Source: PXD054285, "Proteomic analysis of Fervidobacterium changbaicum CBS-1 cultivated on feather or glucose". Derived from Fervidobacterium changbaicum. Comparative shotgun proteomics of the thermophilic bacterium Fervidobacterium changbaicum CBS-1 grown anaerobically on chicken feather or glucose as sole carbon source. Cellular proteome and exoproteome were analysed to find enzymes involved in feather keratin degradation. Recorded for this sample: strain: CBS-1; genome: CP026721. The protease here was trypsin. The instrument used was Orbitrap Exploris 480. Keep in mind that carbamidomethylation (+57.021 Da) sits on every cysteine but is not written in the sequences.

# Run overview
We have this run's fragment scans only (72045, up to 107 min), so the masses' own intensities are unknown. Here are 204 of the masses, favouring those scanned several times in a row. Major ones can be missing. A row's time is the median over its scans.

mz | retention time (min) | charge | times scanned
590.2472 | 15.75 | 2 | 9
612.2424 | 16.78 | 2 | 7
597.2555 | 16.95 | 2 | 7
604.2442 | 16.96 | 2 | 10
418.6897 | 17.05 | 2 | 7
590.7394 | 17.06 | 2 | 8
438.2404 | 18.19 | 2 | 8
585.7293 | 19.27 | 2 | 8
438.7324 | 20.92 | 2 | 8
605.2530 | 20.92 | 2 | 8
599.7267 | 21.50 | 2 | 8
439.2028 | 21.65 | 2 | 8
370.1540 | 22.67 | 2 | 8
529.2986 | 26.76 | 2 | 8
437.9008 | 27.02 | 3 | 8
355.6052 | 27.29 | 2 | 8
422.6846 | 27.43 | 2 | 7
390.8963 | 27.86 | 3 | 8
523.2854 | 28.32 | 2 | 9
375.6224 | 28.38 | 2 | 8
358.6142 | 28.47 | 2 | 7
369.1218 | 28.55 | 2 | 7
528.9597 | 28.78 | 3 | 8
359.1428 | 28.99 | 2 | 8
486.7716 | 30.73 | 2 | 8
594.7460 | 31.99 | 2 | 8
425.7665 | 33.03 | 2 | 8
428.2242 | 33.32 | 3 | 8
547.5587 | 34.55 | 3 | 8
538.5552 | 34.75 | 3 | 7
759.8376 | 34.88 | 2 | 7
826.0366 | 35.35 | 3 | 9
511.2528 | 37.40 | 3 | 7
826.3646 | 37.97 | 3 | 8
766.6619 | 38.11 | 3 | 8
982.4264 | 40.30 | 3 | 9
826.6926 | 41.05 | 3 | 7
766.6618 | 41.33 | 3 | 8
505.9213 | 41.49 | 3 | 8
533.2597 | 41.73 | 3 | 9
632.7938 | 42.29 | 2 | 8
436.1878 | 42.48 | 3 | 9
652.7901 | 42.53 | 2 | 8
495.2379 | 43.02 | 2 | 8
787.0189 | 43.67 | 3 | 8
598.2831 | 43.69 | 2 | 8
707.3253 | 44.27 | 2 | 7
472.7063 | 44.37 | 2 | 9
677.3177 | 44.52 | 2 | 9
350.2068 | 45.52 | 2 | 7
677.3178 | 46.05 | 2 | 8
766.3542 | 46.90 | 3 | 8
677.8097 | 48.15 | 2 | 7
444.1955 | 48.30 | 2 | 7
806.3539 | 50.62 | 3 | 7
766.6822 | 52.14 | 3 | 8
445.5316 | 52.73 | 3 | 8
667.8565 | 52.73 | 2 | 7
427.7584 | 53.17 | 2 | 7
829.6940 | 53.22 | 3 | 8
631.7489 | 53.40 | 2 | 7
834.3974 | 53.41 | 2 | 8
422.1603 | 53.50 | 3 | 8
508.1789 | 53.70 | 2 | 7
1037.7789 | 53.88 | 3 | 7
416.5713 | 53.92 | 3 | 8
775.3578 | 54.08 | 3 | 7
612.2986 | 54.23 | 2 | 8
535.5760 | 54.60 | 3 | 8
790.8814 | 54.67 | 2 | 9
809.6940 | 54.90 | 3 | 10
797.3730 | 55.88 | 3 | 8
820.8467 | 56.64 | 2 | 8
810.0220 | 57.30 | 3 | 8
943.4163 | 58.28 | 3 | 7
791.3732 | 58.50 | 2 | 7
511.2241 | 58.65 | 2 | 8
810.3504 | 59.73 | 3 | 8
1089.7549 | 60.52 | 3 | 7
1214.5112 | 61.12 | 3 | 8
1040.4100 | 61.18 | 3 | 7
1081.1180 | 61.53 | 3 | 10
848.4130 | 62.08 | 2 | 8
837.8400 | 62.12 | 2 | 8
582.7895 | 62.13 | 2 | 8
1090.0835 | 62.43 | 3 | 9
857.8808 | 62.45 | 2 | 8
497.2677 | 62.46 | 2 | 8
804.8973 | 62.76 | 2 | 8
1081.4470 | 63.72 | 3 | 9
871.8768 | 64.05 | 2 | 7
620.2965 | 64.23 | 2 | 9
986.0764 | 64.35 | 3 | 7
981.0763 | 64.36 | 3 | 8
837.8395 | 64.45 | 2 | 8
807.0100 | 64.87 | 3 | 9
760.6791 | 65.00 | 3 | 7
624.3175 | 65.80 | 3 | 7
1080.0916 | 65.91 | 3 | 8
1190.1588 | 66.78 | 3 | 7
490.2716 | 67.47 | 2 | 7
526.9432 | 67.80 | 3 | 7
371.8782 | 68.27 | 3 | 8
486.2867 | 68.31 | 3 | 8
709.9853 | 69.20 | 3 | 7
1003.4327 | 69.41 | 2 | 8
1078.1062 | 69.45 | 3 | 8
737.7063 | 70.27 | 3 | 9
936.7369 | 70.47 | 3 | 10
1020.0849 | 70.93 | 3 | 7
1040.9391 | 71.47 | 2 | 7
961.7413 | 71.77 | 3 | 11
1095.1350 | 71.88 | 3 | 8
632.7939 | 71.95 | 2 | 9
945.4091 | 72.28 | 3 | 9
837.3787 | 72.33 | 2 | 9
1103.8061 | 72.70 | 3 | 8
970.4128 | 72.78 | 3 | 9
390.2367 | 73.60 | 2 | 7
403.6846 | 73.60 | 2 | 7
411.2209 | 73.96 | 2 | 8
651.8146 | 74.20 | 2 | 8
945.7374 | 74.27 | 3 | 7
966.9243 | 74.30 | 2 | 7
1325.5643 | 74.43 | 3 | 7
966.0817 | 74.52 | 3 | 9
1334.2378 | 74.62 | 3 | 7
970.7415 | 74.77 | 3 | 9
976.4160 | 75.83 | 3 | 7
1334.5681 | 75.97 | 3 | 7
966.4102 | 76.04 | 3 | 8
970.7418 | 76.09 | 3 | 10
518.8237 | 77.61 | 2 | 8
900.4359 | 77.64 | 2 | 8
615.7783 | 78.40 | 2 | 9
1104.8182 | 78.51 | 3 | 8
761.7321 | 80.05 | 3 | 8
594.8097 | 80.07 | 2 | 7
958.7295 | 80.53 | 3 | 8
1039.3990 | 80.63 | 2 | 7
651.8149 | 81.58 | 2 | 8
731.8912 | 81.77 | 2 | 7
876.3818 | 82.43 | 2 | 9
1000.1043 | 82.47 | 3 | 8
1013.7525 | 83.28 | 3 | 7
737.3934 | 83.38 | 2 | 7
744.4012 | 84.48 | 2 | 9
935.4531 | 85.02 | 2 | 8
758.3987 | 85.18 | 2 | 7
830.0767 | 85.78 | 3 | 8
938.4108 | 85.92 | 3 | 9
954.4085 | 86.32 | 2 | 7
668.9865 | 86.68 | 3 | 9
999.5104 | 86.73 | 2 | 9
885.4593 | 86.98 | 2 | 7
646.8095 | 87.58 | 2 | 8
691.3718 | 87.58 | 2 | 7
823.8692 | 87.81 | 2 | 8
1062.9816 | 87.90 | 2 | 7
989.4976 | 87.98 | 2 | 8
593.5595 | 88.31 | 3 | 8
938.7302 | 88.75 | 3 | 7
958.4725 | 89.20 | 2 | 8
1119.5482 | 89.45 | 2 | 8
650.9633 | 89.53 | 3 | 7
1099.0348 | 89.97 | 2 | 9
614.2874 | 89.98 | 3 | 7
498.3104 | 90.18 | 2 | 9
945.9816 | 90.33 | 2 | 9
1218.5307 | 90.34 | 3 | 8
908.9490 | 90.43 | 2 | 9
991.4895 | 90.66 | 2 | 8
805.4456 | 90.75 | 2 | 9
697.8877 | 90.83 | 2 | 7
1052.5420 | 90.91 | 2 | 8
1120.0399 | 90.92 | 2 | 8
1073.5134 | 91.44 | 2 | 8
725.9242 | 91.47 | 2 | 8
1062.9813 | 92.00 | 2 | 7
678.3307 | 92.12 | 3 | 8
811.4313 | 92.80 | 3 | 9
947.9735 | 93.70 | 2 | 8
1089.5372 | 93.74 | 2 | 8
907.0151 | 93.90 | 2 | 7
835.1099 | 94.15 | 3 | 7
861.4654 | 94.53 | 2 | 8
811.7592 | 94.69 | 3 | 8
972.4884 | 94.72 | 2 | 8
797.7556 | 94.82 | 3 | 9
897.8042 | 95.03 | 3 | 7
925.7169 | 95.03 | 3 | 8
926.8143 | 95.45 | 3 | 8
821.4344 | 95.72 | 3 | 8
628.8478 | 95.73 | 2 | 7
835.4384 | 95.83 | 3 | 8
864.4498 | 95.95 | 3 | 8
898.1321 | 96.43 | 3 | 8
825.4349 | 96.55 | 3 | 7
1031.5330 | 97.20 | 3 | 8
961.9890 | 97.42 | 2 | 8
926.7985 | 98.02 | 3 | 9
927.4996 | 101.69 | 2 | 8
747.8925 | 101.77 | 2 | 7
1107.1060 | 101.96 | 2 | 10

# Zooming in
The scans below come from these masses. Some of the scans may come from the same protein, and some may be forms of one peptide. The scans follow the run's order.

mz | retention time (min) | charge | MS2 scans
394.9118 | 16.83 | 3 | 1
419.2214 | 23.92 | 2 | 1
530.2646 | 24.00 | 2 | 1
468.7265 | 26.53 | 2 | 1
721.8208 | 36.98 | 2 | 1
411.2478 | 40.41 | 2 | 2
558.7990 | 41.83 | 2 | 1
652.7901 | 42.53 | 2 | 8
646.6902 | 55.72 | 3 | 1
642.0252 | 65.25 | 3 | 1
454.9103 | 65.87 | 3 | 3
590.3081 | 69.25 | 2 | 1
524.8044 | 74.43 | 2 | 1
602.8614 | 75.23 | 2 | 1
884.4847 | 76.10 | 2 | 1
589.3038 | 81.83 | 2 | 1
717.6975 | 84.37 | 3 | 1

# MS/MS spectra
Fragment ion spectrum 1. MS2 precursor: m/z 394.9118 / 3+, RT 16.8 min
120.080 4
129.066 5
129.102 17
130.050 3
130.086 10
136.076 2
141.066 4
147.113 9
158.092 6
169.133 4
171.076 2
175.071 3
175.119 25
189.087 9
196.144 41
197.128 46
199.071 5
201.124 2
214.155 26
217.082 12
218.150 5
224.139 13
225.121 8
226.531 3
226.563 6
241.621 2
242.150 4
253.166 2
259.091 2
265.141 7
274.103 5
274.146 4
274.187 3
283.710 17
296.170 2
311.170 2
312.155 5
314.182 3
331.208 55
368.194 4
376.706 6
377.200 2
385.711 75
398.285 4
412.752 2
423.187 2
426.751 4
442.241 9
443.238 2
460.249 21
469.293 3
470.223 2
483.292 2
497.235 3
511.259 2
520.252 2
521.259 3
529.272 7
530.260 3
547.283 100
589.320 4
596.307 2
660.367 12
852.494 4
Hits: {"IRKPVEEIAK": 0.90}
From: Nitroreductase (CBS1_09645, A0ABX5QU80)
Assignments: 129.102 y1-H2O, 130.086 y1-NH3, 147.113 y1, 201.124 y2-NH3, 218.150 y2, 253.166 b2-NH3, 398.285 b3, 426.751 b7++, 483.292 b8++, 589.320 y5, 852.494 b7
Another precursor seems to contribute: QLSEGVR (2+), giving 175.119 y1, 242.150 b2, 274.187 y2, 331.208 y3, 460.249 y4, 547.283 y5, 660.367 y6

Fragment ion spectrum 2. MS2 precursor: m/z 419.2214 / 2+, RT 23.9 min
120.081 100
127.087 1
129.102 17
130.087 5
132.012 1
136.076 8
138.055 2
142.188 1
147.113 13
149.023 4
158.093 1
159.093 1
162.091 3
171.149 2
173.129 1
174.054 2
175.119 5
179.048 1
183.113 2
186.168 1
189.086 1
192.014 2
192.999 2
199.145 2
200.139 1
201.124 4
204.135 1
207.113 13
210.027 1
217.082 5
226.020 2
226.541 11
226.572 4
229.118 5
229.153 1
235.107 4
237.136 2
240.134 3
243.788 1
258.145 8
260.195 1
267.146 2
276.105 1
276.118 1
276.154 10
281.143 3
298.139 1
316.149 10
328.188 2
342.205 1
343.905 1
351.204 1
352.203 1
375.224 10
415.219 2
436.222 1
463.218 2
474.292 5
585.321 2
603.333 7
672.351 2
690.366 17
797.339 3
Hits: {"FSEVVEK": 0.99}
From: MinD/ParA family protein (CBS1_09020, A0ABX5QTG5)
Assignments: 120.081 F immonium, 129.102 y1-H2O, 130.087 y1-NH3, 147.113 y1, 171.149 int VV-CO, 189.086 int SE-CO, 199.145 int VV, 201.124 int EV-CO, 207.113 a2, 217.082 int SE, 229.118 int EV, 235.107 b2, 258.145 y2-H2O, 276.154 y2, 298.139 int SEV-H2O, 316.149 int SEV, 328.188 int EVV, 375.224 y3, 415.219 int SEVV, 463.218 b4, 474.292 y4, 585.321 y5-H2O, 603.333 y5, 672.351 y6-H2O, 690.366 y6

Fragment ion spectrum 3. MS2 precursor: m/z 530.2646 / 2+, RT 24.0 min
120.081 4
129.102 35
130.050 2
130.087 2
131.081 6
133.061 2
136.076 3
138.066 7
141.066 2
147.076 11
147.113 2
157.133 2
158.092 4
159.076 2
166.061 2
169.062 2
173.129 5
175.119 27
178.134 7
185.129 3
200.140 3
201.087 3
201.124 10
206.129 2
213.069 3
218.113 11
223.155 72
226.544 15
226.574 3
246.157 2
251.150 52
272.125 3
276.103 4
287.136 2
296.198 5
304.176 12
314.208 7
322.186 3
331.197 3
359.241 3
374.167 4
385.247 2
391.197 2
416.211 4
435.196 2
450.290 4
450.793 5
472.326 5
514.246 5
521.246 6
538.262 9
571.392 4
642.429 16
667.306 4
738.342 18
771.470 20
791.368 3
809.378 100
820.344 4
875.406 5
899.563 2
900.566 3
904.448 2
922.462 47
Hits: {"HLAAEFSER": 0.99}
From: Nitroreductase (CBS1_09645, A0ABX5QU80)
Assignments: 120.081 F immonium, 157.133 int LA-CO, 158.092 y1-NH3, 175.119 y1, 185.129 int LA, 201.087 int AE, 223.155 a2, 251.150 b2, 272.125 int AAE, 287.136 y2-NH3, 304.176 b3-H2O, 322.186 b3, 374.167 y3-NH3, 391.197 y3, 538.262 y4, 667.306 y5, 738.342 y6, 791.368 y7-H2O, 809.378 y7, 904.448 y8-H2O, 922.462 y8

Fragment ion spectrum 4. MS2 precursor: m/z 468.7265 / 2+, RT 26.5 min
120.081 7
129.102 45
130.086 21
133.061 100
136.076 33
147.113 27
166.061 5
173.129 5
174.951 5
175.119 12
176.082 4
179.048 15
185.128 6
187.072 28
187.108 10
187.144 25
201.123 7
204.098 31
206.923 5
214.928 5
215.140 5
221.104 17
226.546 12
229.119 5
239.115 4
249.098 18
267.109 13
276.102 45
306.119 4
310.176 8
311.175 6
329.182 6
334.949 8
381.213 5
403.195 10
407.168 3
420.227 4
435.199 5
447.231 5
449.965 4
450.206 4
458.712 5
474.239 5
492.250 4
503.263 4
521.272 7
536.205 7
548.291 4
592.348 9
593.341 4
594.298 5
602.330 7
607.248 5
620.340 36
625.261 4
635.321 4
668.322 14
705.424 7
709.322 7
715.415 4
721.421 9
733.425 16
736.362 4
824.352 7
Hits: {"EATSLMER": 0.75}
From: MinD/ParA family protein (CBS1_09020, A0ABX5QTG5), if the peptide is right
Assignments: 175.119 y1, 435.199 y3, 548.291 y4, 635.321 y5, 736.362 y6

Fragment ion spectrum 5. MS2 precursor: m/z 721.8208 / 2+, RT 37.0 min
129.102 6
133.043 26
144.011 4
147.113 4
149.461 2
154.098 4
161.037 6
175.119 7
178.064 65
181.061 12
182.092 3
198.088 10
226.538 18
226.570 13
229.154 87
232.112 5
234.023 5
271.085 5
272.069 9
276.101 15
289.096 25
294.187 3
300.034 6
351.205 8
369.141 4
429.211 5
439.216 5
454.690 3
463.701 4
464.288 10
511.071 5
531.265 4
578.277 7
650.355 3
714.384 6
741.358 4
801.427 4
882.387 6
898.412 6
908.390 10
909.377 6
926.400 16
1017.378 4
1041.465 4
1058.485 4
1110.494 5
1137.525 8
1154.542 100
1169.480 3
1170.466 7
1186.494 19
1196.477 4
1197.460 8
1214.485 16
Hits: no reliable match

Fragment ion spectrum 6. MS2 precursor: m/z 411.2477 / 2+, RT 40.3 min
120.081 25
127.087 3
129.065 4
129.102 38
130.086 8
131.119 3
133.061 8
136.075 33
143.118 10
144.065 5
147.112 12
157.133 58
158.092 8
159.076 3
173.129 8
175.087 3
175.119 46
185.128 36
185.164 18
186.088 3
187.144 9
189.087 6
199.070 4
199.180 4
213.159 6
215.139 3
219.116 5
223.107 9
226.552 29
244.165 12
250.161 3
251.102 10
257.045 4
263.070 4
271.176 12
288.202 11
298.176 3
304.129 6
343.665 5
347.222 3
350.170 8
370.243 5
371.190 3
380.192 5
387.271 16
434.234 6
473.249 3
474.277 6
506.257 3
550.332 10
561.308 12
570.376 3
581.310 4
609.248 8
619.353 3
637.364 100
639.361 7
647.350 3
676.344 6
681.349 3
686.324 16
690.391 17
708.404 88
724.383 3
Hits: {"IASYVLR": 0.99}
From: MinD/ParA family protein (CBS1_09020, A0ABX5QTG5)
Assignments: 136.075 Y immonium, 157.133 a2, 158.092 y1-NH3, 159.076 int AS, 175.119 y1, 185.128 b2, 185.164 int VL-CO, 213.159 int VL, 223.107 int SY-CO, 244.165 a3, 251.102 int SY, 271.176 y2-NH3, 288.202 y2, 350.170 int SYV, 370.243 y3-NH3, 387.271 y3, 550.332 y4, 619.353 y5-H2O, 637.364 y5, 690.391 y6-H2O, 708.404 y6

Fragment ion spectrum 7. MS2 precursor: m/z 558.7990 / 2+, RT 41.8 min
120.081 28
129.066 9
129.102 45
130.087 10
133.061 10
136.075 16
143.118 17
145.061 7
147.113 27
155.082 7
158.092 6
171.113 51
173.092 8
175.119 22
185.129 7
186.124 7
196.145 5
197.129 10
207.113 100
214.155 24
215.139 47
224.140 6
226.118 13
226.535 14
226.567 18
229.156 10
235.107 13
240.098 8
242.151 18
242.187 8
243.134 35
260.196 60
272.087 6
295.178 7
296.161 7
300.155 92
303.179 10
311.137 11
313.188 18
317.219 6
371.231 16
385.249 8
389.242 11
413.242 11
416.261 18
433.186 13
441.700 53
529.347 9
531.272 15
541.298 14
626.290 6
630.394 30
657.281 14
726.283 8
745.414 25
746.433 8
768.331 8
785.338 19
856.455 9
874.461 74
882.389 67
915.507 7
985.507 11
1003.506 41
Hits: {"IEEDTLIQR": 0.99}
From: MinD/ParA family protein (CBS1_09020, A0ABX5QTG5)
Assignments: 158.092 y1-NH3, 175.119 y1, 215.139 a2, 243.134 b2, 303.179 y2, 416.261 y3, 529.347 y4, 630.394 y5, 745.414 y6, 856.455 y7-H2O, 874.461 y7, 1003.506 y8

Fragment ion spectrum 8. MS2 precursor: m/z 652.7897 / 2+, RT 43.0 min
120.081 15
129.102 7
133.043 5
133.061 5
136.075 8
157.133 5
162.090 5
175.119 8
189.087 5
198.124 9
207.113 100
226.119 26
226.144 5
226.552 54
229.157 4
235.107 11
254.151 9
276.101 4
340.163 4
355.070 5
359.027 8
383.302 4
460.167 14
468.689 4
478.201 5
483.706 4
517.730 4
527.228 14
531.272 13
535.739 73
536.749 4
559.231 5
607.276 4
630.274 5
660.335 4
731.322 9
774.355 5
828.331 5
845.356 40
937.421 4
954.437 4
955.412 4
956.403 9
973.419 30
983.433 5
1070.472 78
Hits: not identified

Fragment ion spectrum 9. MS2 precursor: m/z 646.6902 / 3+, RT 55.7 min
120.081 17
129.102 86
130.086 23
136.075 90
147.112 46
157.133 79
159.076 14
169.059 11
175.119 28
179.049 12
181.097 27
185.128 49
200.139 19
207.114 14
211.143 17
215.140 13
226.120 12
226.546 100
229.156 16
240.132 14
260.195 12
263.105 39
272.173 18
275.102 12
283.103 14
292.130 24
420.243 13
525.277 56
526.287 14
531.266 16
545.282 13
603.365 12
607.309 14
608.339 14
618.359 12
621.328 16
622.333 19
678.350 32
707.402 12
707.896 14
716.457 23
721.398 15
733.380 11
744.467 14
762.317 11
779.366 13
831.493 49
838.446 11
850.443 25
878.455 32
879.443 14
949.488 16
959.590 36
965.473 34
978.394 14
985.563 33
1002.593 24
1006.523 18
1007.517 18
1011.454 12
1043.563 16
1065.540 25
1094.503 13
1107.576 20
Hits: {"GVRPDPVEDEKIETLIK": 0.99}
From: Nitroreductase (CBS1_09645, A0ABX5QU80)
Assignments: 129.102 a2, 130.086 y1-NH3, 147.112 y1, 229.156 y4-NH3++, 260.195 y2, 525.277 b5, 603.365 y5, 622.333 b6, 707.402 y12++, 716.457 y6, 721.398 b7, 850.443 b8, 965.473 b9, 1094.503 b10

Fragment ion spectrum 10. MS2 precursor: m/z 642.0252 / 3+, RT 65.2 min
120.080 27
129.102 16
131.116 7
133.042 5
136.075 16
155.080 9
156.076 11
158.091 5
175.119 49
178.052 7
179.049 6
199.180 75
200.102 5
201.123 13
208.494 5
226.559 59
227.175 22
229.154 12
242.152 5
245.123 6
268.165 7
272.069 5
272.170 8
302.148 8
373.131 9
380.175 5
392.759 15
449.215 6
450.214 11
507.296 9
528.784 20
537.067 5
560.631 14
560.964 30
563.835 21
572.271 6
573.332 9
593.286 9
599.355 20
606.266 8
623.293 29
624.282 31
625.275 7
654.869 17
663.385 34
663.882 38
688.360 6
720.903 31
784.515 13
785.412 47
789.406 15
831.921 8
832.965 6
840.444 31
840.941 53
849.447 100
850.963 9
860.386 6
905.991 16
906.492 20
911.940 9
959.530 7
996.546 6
Hits: {"IIQEDQALNDNILLRR": 0.99}
From: Nitroreductase (CBS1_09645, A0ABX5QU80)
Assignments: 158.091 y1-NH3, 175.119 y1, 199.180 a2, 200.102 int QA, 227.175 b2, 392.759 y6++, 507.296 y8++, 563.835 y9++, 599.355 y10++, 654.869 y11-NH3++, 663.385 y11++, 663.882 y11++ 13C, 720.903 y12++, 784.515 y6, 785.412 y13++, 840.444 y14-H2O++, 840.941 y14-NH3++, 849.447 y14++, 905.991 y15++, 906.492 y15++ 13C, 996.546 y8-NH3

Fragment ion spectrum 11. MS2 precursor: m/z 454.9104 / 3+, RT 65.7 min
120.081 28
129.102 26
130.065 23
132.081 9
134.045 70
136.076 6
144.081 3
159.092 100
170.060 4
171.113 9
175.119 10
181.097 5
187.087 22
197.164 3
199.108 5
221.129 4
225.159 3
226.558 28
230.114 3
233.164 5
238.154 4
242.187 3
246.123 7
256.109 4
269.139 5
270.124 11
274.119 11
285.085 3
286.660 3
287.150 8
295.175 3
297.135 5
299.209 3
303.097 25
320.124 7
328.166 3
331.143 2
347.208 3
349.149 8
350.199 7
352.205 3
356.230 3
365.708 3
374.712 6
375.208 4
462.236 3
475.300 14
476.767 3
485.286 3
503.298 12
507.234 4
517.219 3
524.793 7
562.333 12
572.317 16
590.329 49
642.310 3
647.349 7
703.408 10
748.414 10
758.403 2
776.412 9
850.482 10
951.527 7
Hits: unassigned

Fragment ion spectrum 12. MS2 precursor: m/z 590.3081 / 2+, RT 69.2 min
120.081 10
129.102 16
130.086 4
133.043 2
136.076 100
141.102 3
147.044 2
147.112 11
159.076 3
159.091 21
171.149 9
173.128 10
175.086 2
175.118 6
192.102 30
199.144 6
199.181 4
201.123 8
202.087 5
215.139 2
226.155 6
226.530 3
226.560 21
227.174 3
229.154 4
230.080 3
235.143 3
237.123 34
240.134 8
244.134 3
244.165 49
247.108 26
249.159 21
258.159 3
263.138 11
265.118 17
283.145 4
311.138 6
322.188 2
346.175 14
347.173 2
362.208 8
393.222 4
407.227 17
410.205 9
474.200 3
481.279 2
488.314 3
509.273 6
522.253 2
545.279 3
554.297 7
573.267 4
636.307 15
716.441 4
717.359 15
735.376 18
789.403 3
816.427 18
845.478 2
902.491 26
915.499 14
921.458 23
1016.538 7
Hits: {"YTVVYFYPK": 0.99}
From: Nitroreductase (CBS1_09645, A0ABX5QU80)
Assignments: 120.081 F immonium, 129.102 y1-H2O, 130.086 y1-NH3, 136.076 Y immonium, 147.112 y1, 171.149 int VV-CO, 173.128 int TV-CO, 199.144 int VV, 201.123 int TV, 226.155 y2-H2O, 235.143 int VY-CO, 237.123 a2, 244.165 y2, 247.108 b2-H2O, 263.138 int VY, 265.118 b2, 283.145 int YF-CO, 311.138 int YF, 346.175 b3-H2O, 362.208 int VVY, 407.227 y3, 410.205 int VYF, 474.200 int YFY, 509.273 int VVYF, 554.297 y4, 573.267 int VYFY, 717.359 y5, 816.427 y6, 915.499 y7, 1016.538 y8

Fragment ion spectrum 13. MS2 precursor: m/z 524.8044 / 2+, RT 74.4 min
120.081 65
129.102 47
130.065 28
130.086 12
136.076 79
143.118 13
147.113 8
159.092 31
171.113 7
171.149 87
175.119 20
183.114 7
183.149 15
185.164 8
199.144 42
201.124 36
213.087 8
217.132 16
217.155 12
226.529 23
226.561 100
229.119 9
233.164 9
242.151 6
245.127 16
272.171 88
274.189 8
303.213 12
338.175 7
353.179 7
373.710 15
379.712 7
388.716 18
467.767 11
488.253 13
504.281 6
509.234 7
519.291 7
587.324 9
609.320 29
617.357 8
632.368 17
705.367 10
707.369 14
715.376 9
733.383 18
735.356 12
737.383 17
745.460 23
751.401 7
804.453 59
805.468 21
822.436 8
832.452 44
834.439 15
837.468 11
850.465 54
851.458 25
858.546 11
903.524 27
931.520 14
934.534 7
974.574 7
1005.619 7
Hits: no peptide assigned

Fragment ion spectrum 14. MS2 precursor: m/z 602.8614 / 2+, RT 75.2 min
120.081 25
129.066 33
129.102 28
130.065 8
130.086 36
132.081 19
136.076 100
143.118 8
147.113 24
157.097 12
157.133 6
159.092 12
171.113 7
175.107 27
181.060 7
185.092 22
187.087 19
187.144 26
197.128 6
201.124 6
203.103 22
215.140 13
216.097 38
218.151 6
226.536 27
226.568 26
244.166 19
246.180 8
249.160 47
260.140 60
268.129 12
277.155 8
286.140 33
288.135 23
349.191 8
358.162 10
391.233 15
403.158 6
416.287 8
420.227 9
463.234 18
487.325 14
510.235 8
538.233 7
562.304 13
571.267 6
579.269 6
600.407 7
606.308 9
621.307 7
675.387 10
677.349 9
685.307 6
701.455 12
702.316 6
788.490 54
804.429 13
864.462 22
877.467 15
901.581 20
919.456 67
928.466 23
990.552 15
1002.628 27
Hits: {"TTTLSTIAGLVK": 0.99}
From: ABC transporter ATP-binding protein (CBS1_05000, A0ABX5QRP8)
Assignments: 129.102 y1-H2O, 130.086 y1-NH3, 147.113 y1, 175.107 a2, 185.092 b2-H2O, 203.103 b2, 246.180 y2, 286.140 b3-H2O, 416.287 y4, 487.325 y5, 600.407 y6, 701.455 y7, 788.490 y8, 901.581 y9, 1002.628 y10
Another precursor seems to contribute: TWDELVNMAK (2+), giving 218.151 y2, 288.135 b2, 349.191 y3, 463.234 y4, 562.304 y5, 675.387 y6, 804.429 y7, 919.456 y8

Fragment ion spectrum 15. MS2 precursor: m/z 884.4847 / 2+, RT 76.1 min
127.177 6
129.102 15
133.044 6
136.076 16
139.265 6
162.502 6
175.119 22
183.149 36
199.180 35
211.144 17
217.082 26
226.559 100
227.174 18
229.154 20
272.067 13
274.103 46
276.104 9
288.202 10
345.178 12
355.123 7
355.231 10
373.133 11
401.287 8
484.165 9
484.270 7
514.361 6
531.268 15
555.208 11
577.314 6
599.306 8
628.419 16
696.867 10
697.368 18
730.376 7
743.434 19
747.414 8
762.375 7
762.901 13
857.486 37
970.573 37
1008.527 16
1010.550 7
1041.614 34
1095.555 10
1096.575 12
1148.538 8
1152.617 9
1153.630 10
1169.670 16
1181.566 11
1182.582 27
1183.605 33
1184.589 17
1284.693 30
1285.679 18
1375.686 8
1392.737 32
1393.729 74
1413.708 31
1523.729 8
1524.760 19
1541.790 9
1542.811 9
Against scan 10, this peptide measures about 156.10 Da lighter. Recurring here: that scan's b2 and y1. Moved by the same mass: scan 10's y6 to 628.419 (y5 here).
Hits: {"IIQEDQALNDNILLR": 0.99}
From: Nitroreductase (CBS1_09645, A0ABX5QU80)
Assignments: 175.119 y1, 199.180 a2, 227.174 b2, 288.202 y2, 355.123 int QED-H2O, 355.231 b3, 373.133 int QED, 401.287 y3, 484.270 b4, 599.306 b5, 628.419 y5, 743.434 y6, 762.901 y13-NH3++, 857.486 y7, 970.573 y8, 1041.614 y9, 1152.617 y10-NH3, 1153.630 y10-NH3 13C, 1169.670 y10, 1284.693 y11, 1413.708 y12, 1524.760 y13-NH3, 1541.790 y13

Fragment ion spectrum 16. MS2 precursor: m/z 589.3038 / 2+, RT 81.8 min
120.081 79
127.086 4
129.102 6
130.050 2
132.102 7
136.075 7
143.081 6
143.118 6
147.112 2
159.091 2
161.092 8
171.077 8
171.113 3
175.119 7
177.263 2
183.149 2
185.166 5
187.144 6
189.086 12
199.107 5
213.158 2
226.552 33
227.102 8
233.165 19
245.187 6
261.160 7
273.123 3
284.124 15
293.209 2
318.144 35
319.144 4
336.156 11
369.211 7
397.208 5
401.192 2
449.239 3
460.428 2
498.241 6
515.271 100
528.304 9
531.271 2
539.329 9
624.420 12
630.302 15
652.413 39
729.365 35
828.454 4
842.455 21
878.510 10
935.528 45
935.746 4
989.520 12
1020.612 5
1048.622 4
Hits: {"STFIVDPWGR": 0.99}
From: Nitroreductase (CBS1_09645, A0ABX5QU80)
Assignments: 120.081 F immonium, 159.091 W immonium, 161.092 a2, 171.077 b2-H2O, 175.119 y1, 185.166 int IV-CO, 189.086 b2, 213.158 int IV, 233.165 int FI-CO, 261.160 int FI, 318.144 b3-H2O, 336.156 b3, 401.192 y3-NH3, 449.239 b4, 498.241 y4-NH3, 515.271 y4, 630.302 y5, 729.365 y6, 842.455 y7, 989.520 y8

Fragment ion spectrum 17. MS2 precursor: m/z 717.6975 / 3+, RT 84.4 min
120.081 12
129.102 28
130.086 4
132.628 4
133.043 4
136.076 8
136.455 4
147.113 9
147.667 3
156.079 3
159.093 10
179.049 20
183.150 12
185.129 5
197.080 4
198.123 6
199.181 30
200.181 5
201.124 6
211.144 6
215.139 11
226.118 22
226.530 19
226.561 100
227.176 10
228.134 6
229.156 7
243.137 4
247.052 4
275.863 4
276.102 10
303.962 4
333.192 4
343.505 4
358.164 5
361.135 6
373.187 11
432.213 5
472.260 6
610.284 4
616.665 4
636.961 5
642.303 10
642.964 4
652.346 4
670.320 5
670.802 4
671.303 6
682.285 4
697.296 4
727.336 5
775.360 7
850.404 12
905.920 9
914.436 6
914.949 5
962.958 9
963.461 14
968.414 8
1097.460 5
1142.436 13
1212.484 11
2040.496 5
Hits: {"LIPQFVLKDEDGNDFSWK": 0.99}
From: Nitroreductase (CBS1_09645, A0ABX5QU80)
Assignments: 120.081 F immonium, 129.102 y1-H2O, 130.086 y1-NH3, 147.113 y1, 159.093 W immonium, 199.181 a2, 200.181 a2 13C, 227.176 b2, 333.192 y2, 373.187 int PQF, 472.260 int PQFV, 670.802 y11++, 671.303 y11++ 13C, 727.336 y12++, 850.404 y14++, 905.920 y15-NH3++, 914.436 y15++, 962.958 y16++, 963.461 y16++ 13C, 968.414 y8, 1097.460 y9, 1212.484 y10

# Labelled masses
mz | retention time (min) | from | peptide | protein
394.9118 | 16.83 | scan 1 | IRKPVEEIAK | Nitroreductase (A0ABX5QU80)
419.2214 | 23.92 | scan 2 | FSEVVEK | MinD/ParA family protein (A0ABX5QTG5)
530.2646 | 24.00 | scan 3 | HLAAEFSER | Nitroreductase (A0ABX5QU80)
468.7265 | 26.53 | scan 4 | EATSLMER (uncertain) | MinD/ParA family protein (A0ABX5QTG5), if the peptide is right
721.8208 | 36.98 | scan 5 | unassigned | -
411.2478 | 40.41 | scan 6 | IASYVLR | MinD/ParA family protein (A0ABX5QTG5)
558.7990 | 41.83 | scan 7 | IEEDTLIQR | MinD/ParA family protein (A0ABX5QTG5)
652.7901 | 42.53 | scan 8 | unassigned | -
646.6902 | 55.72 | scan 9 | GVRPDPVEDEKIETLIK | Nitroreductase (A0ABX5QU80)
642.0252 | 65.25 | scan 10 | IIQEDQALNDNILLRR | Nitroreductase (A0ABX5QU80)
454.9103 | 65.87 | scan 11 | unassigned | -
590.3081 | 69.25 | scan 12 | YTVVYFYPK | Nitroreductase (A0ABX5QU80)
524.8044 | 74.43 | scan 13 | unassigned | -
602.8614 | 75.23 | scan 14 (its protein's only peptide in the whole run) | TTTLSTIAGLVK | ABC transporter ATP-binding protein (A0ABX5QRP8) (rests on one peptide)
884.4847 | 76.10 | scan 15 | IIQEDQALNDNILLR | Nitroreductase (A0ABX5QU80)
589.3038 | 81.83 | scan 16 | STFIVDPWGR | Nitroreductase (A0ABX5QU80)
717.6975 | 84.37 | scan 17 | LIPQFVLKDEDGNDFSWK | Nitroreductase (A0ABX5QU80)

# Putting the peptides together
- Scans 1, 3, 9, 10, 12, 15, 16 and 17: 8 peptides of Nitroreductase (CBS1_09645, A0ABX5QU80). These scans cover residues 8-25, 31-39, 110-119, 143-158, 162-178 and 305-323 of its 325 residues.
- Scans 2, 6 and 7: 3 peptides of MinD/ParA family protein (CBS1_09020, A0ABX5QTG5). These scans cover residues 198-204, 248-254 and 260-268 of its 278 residues. Scan 4 may belong here too.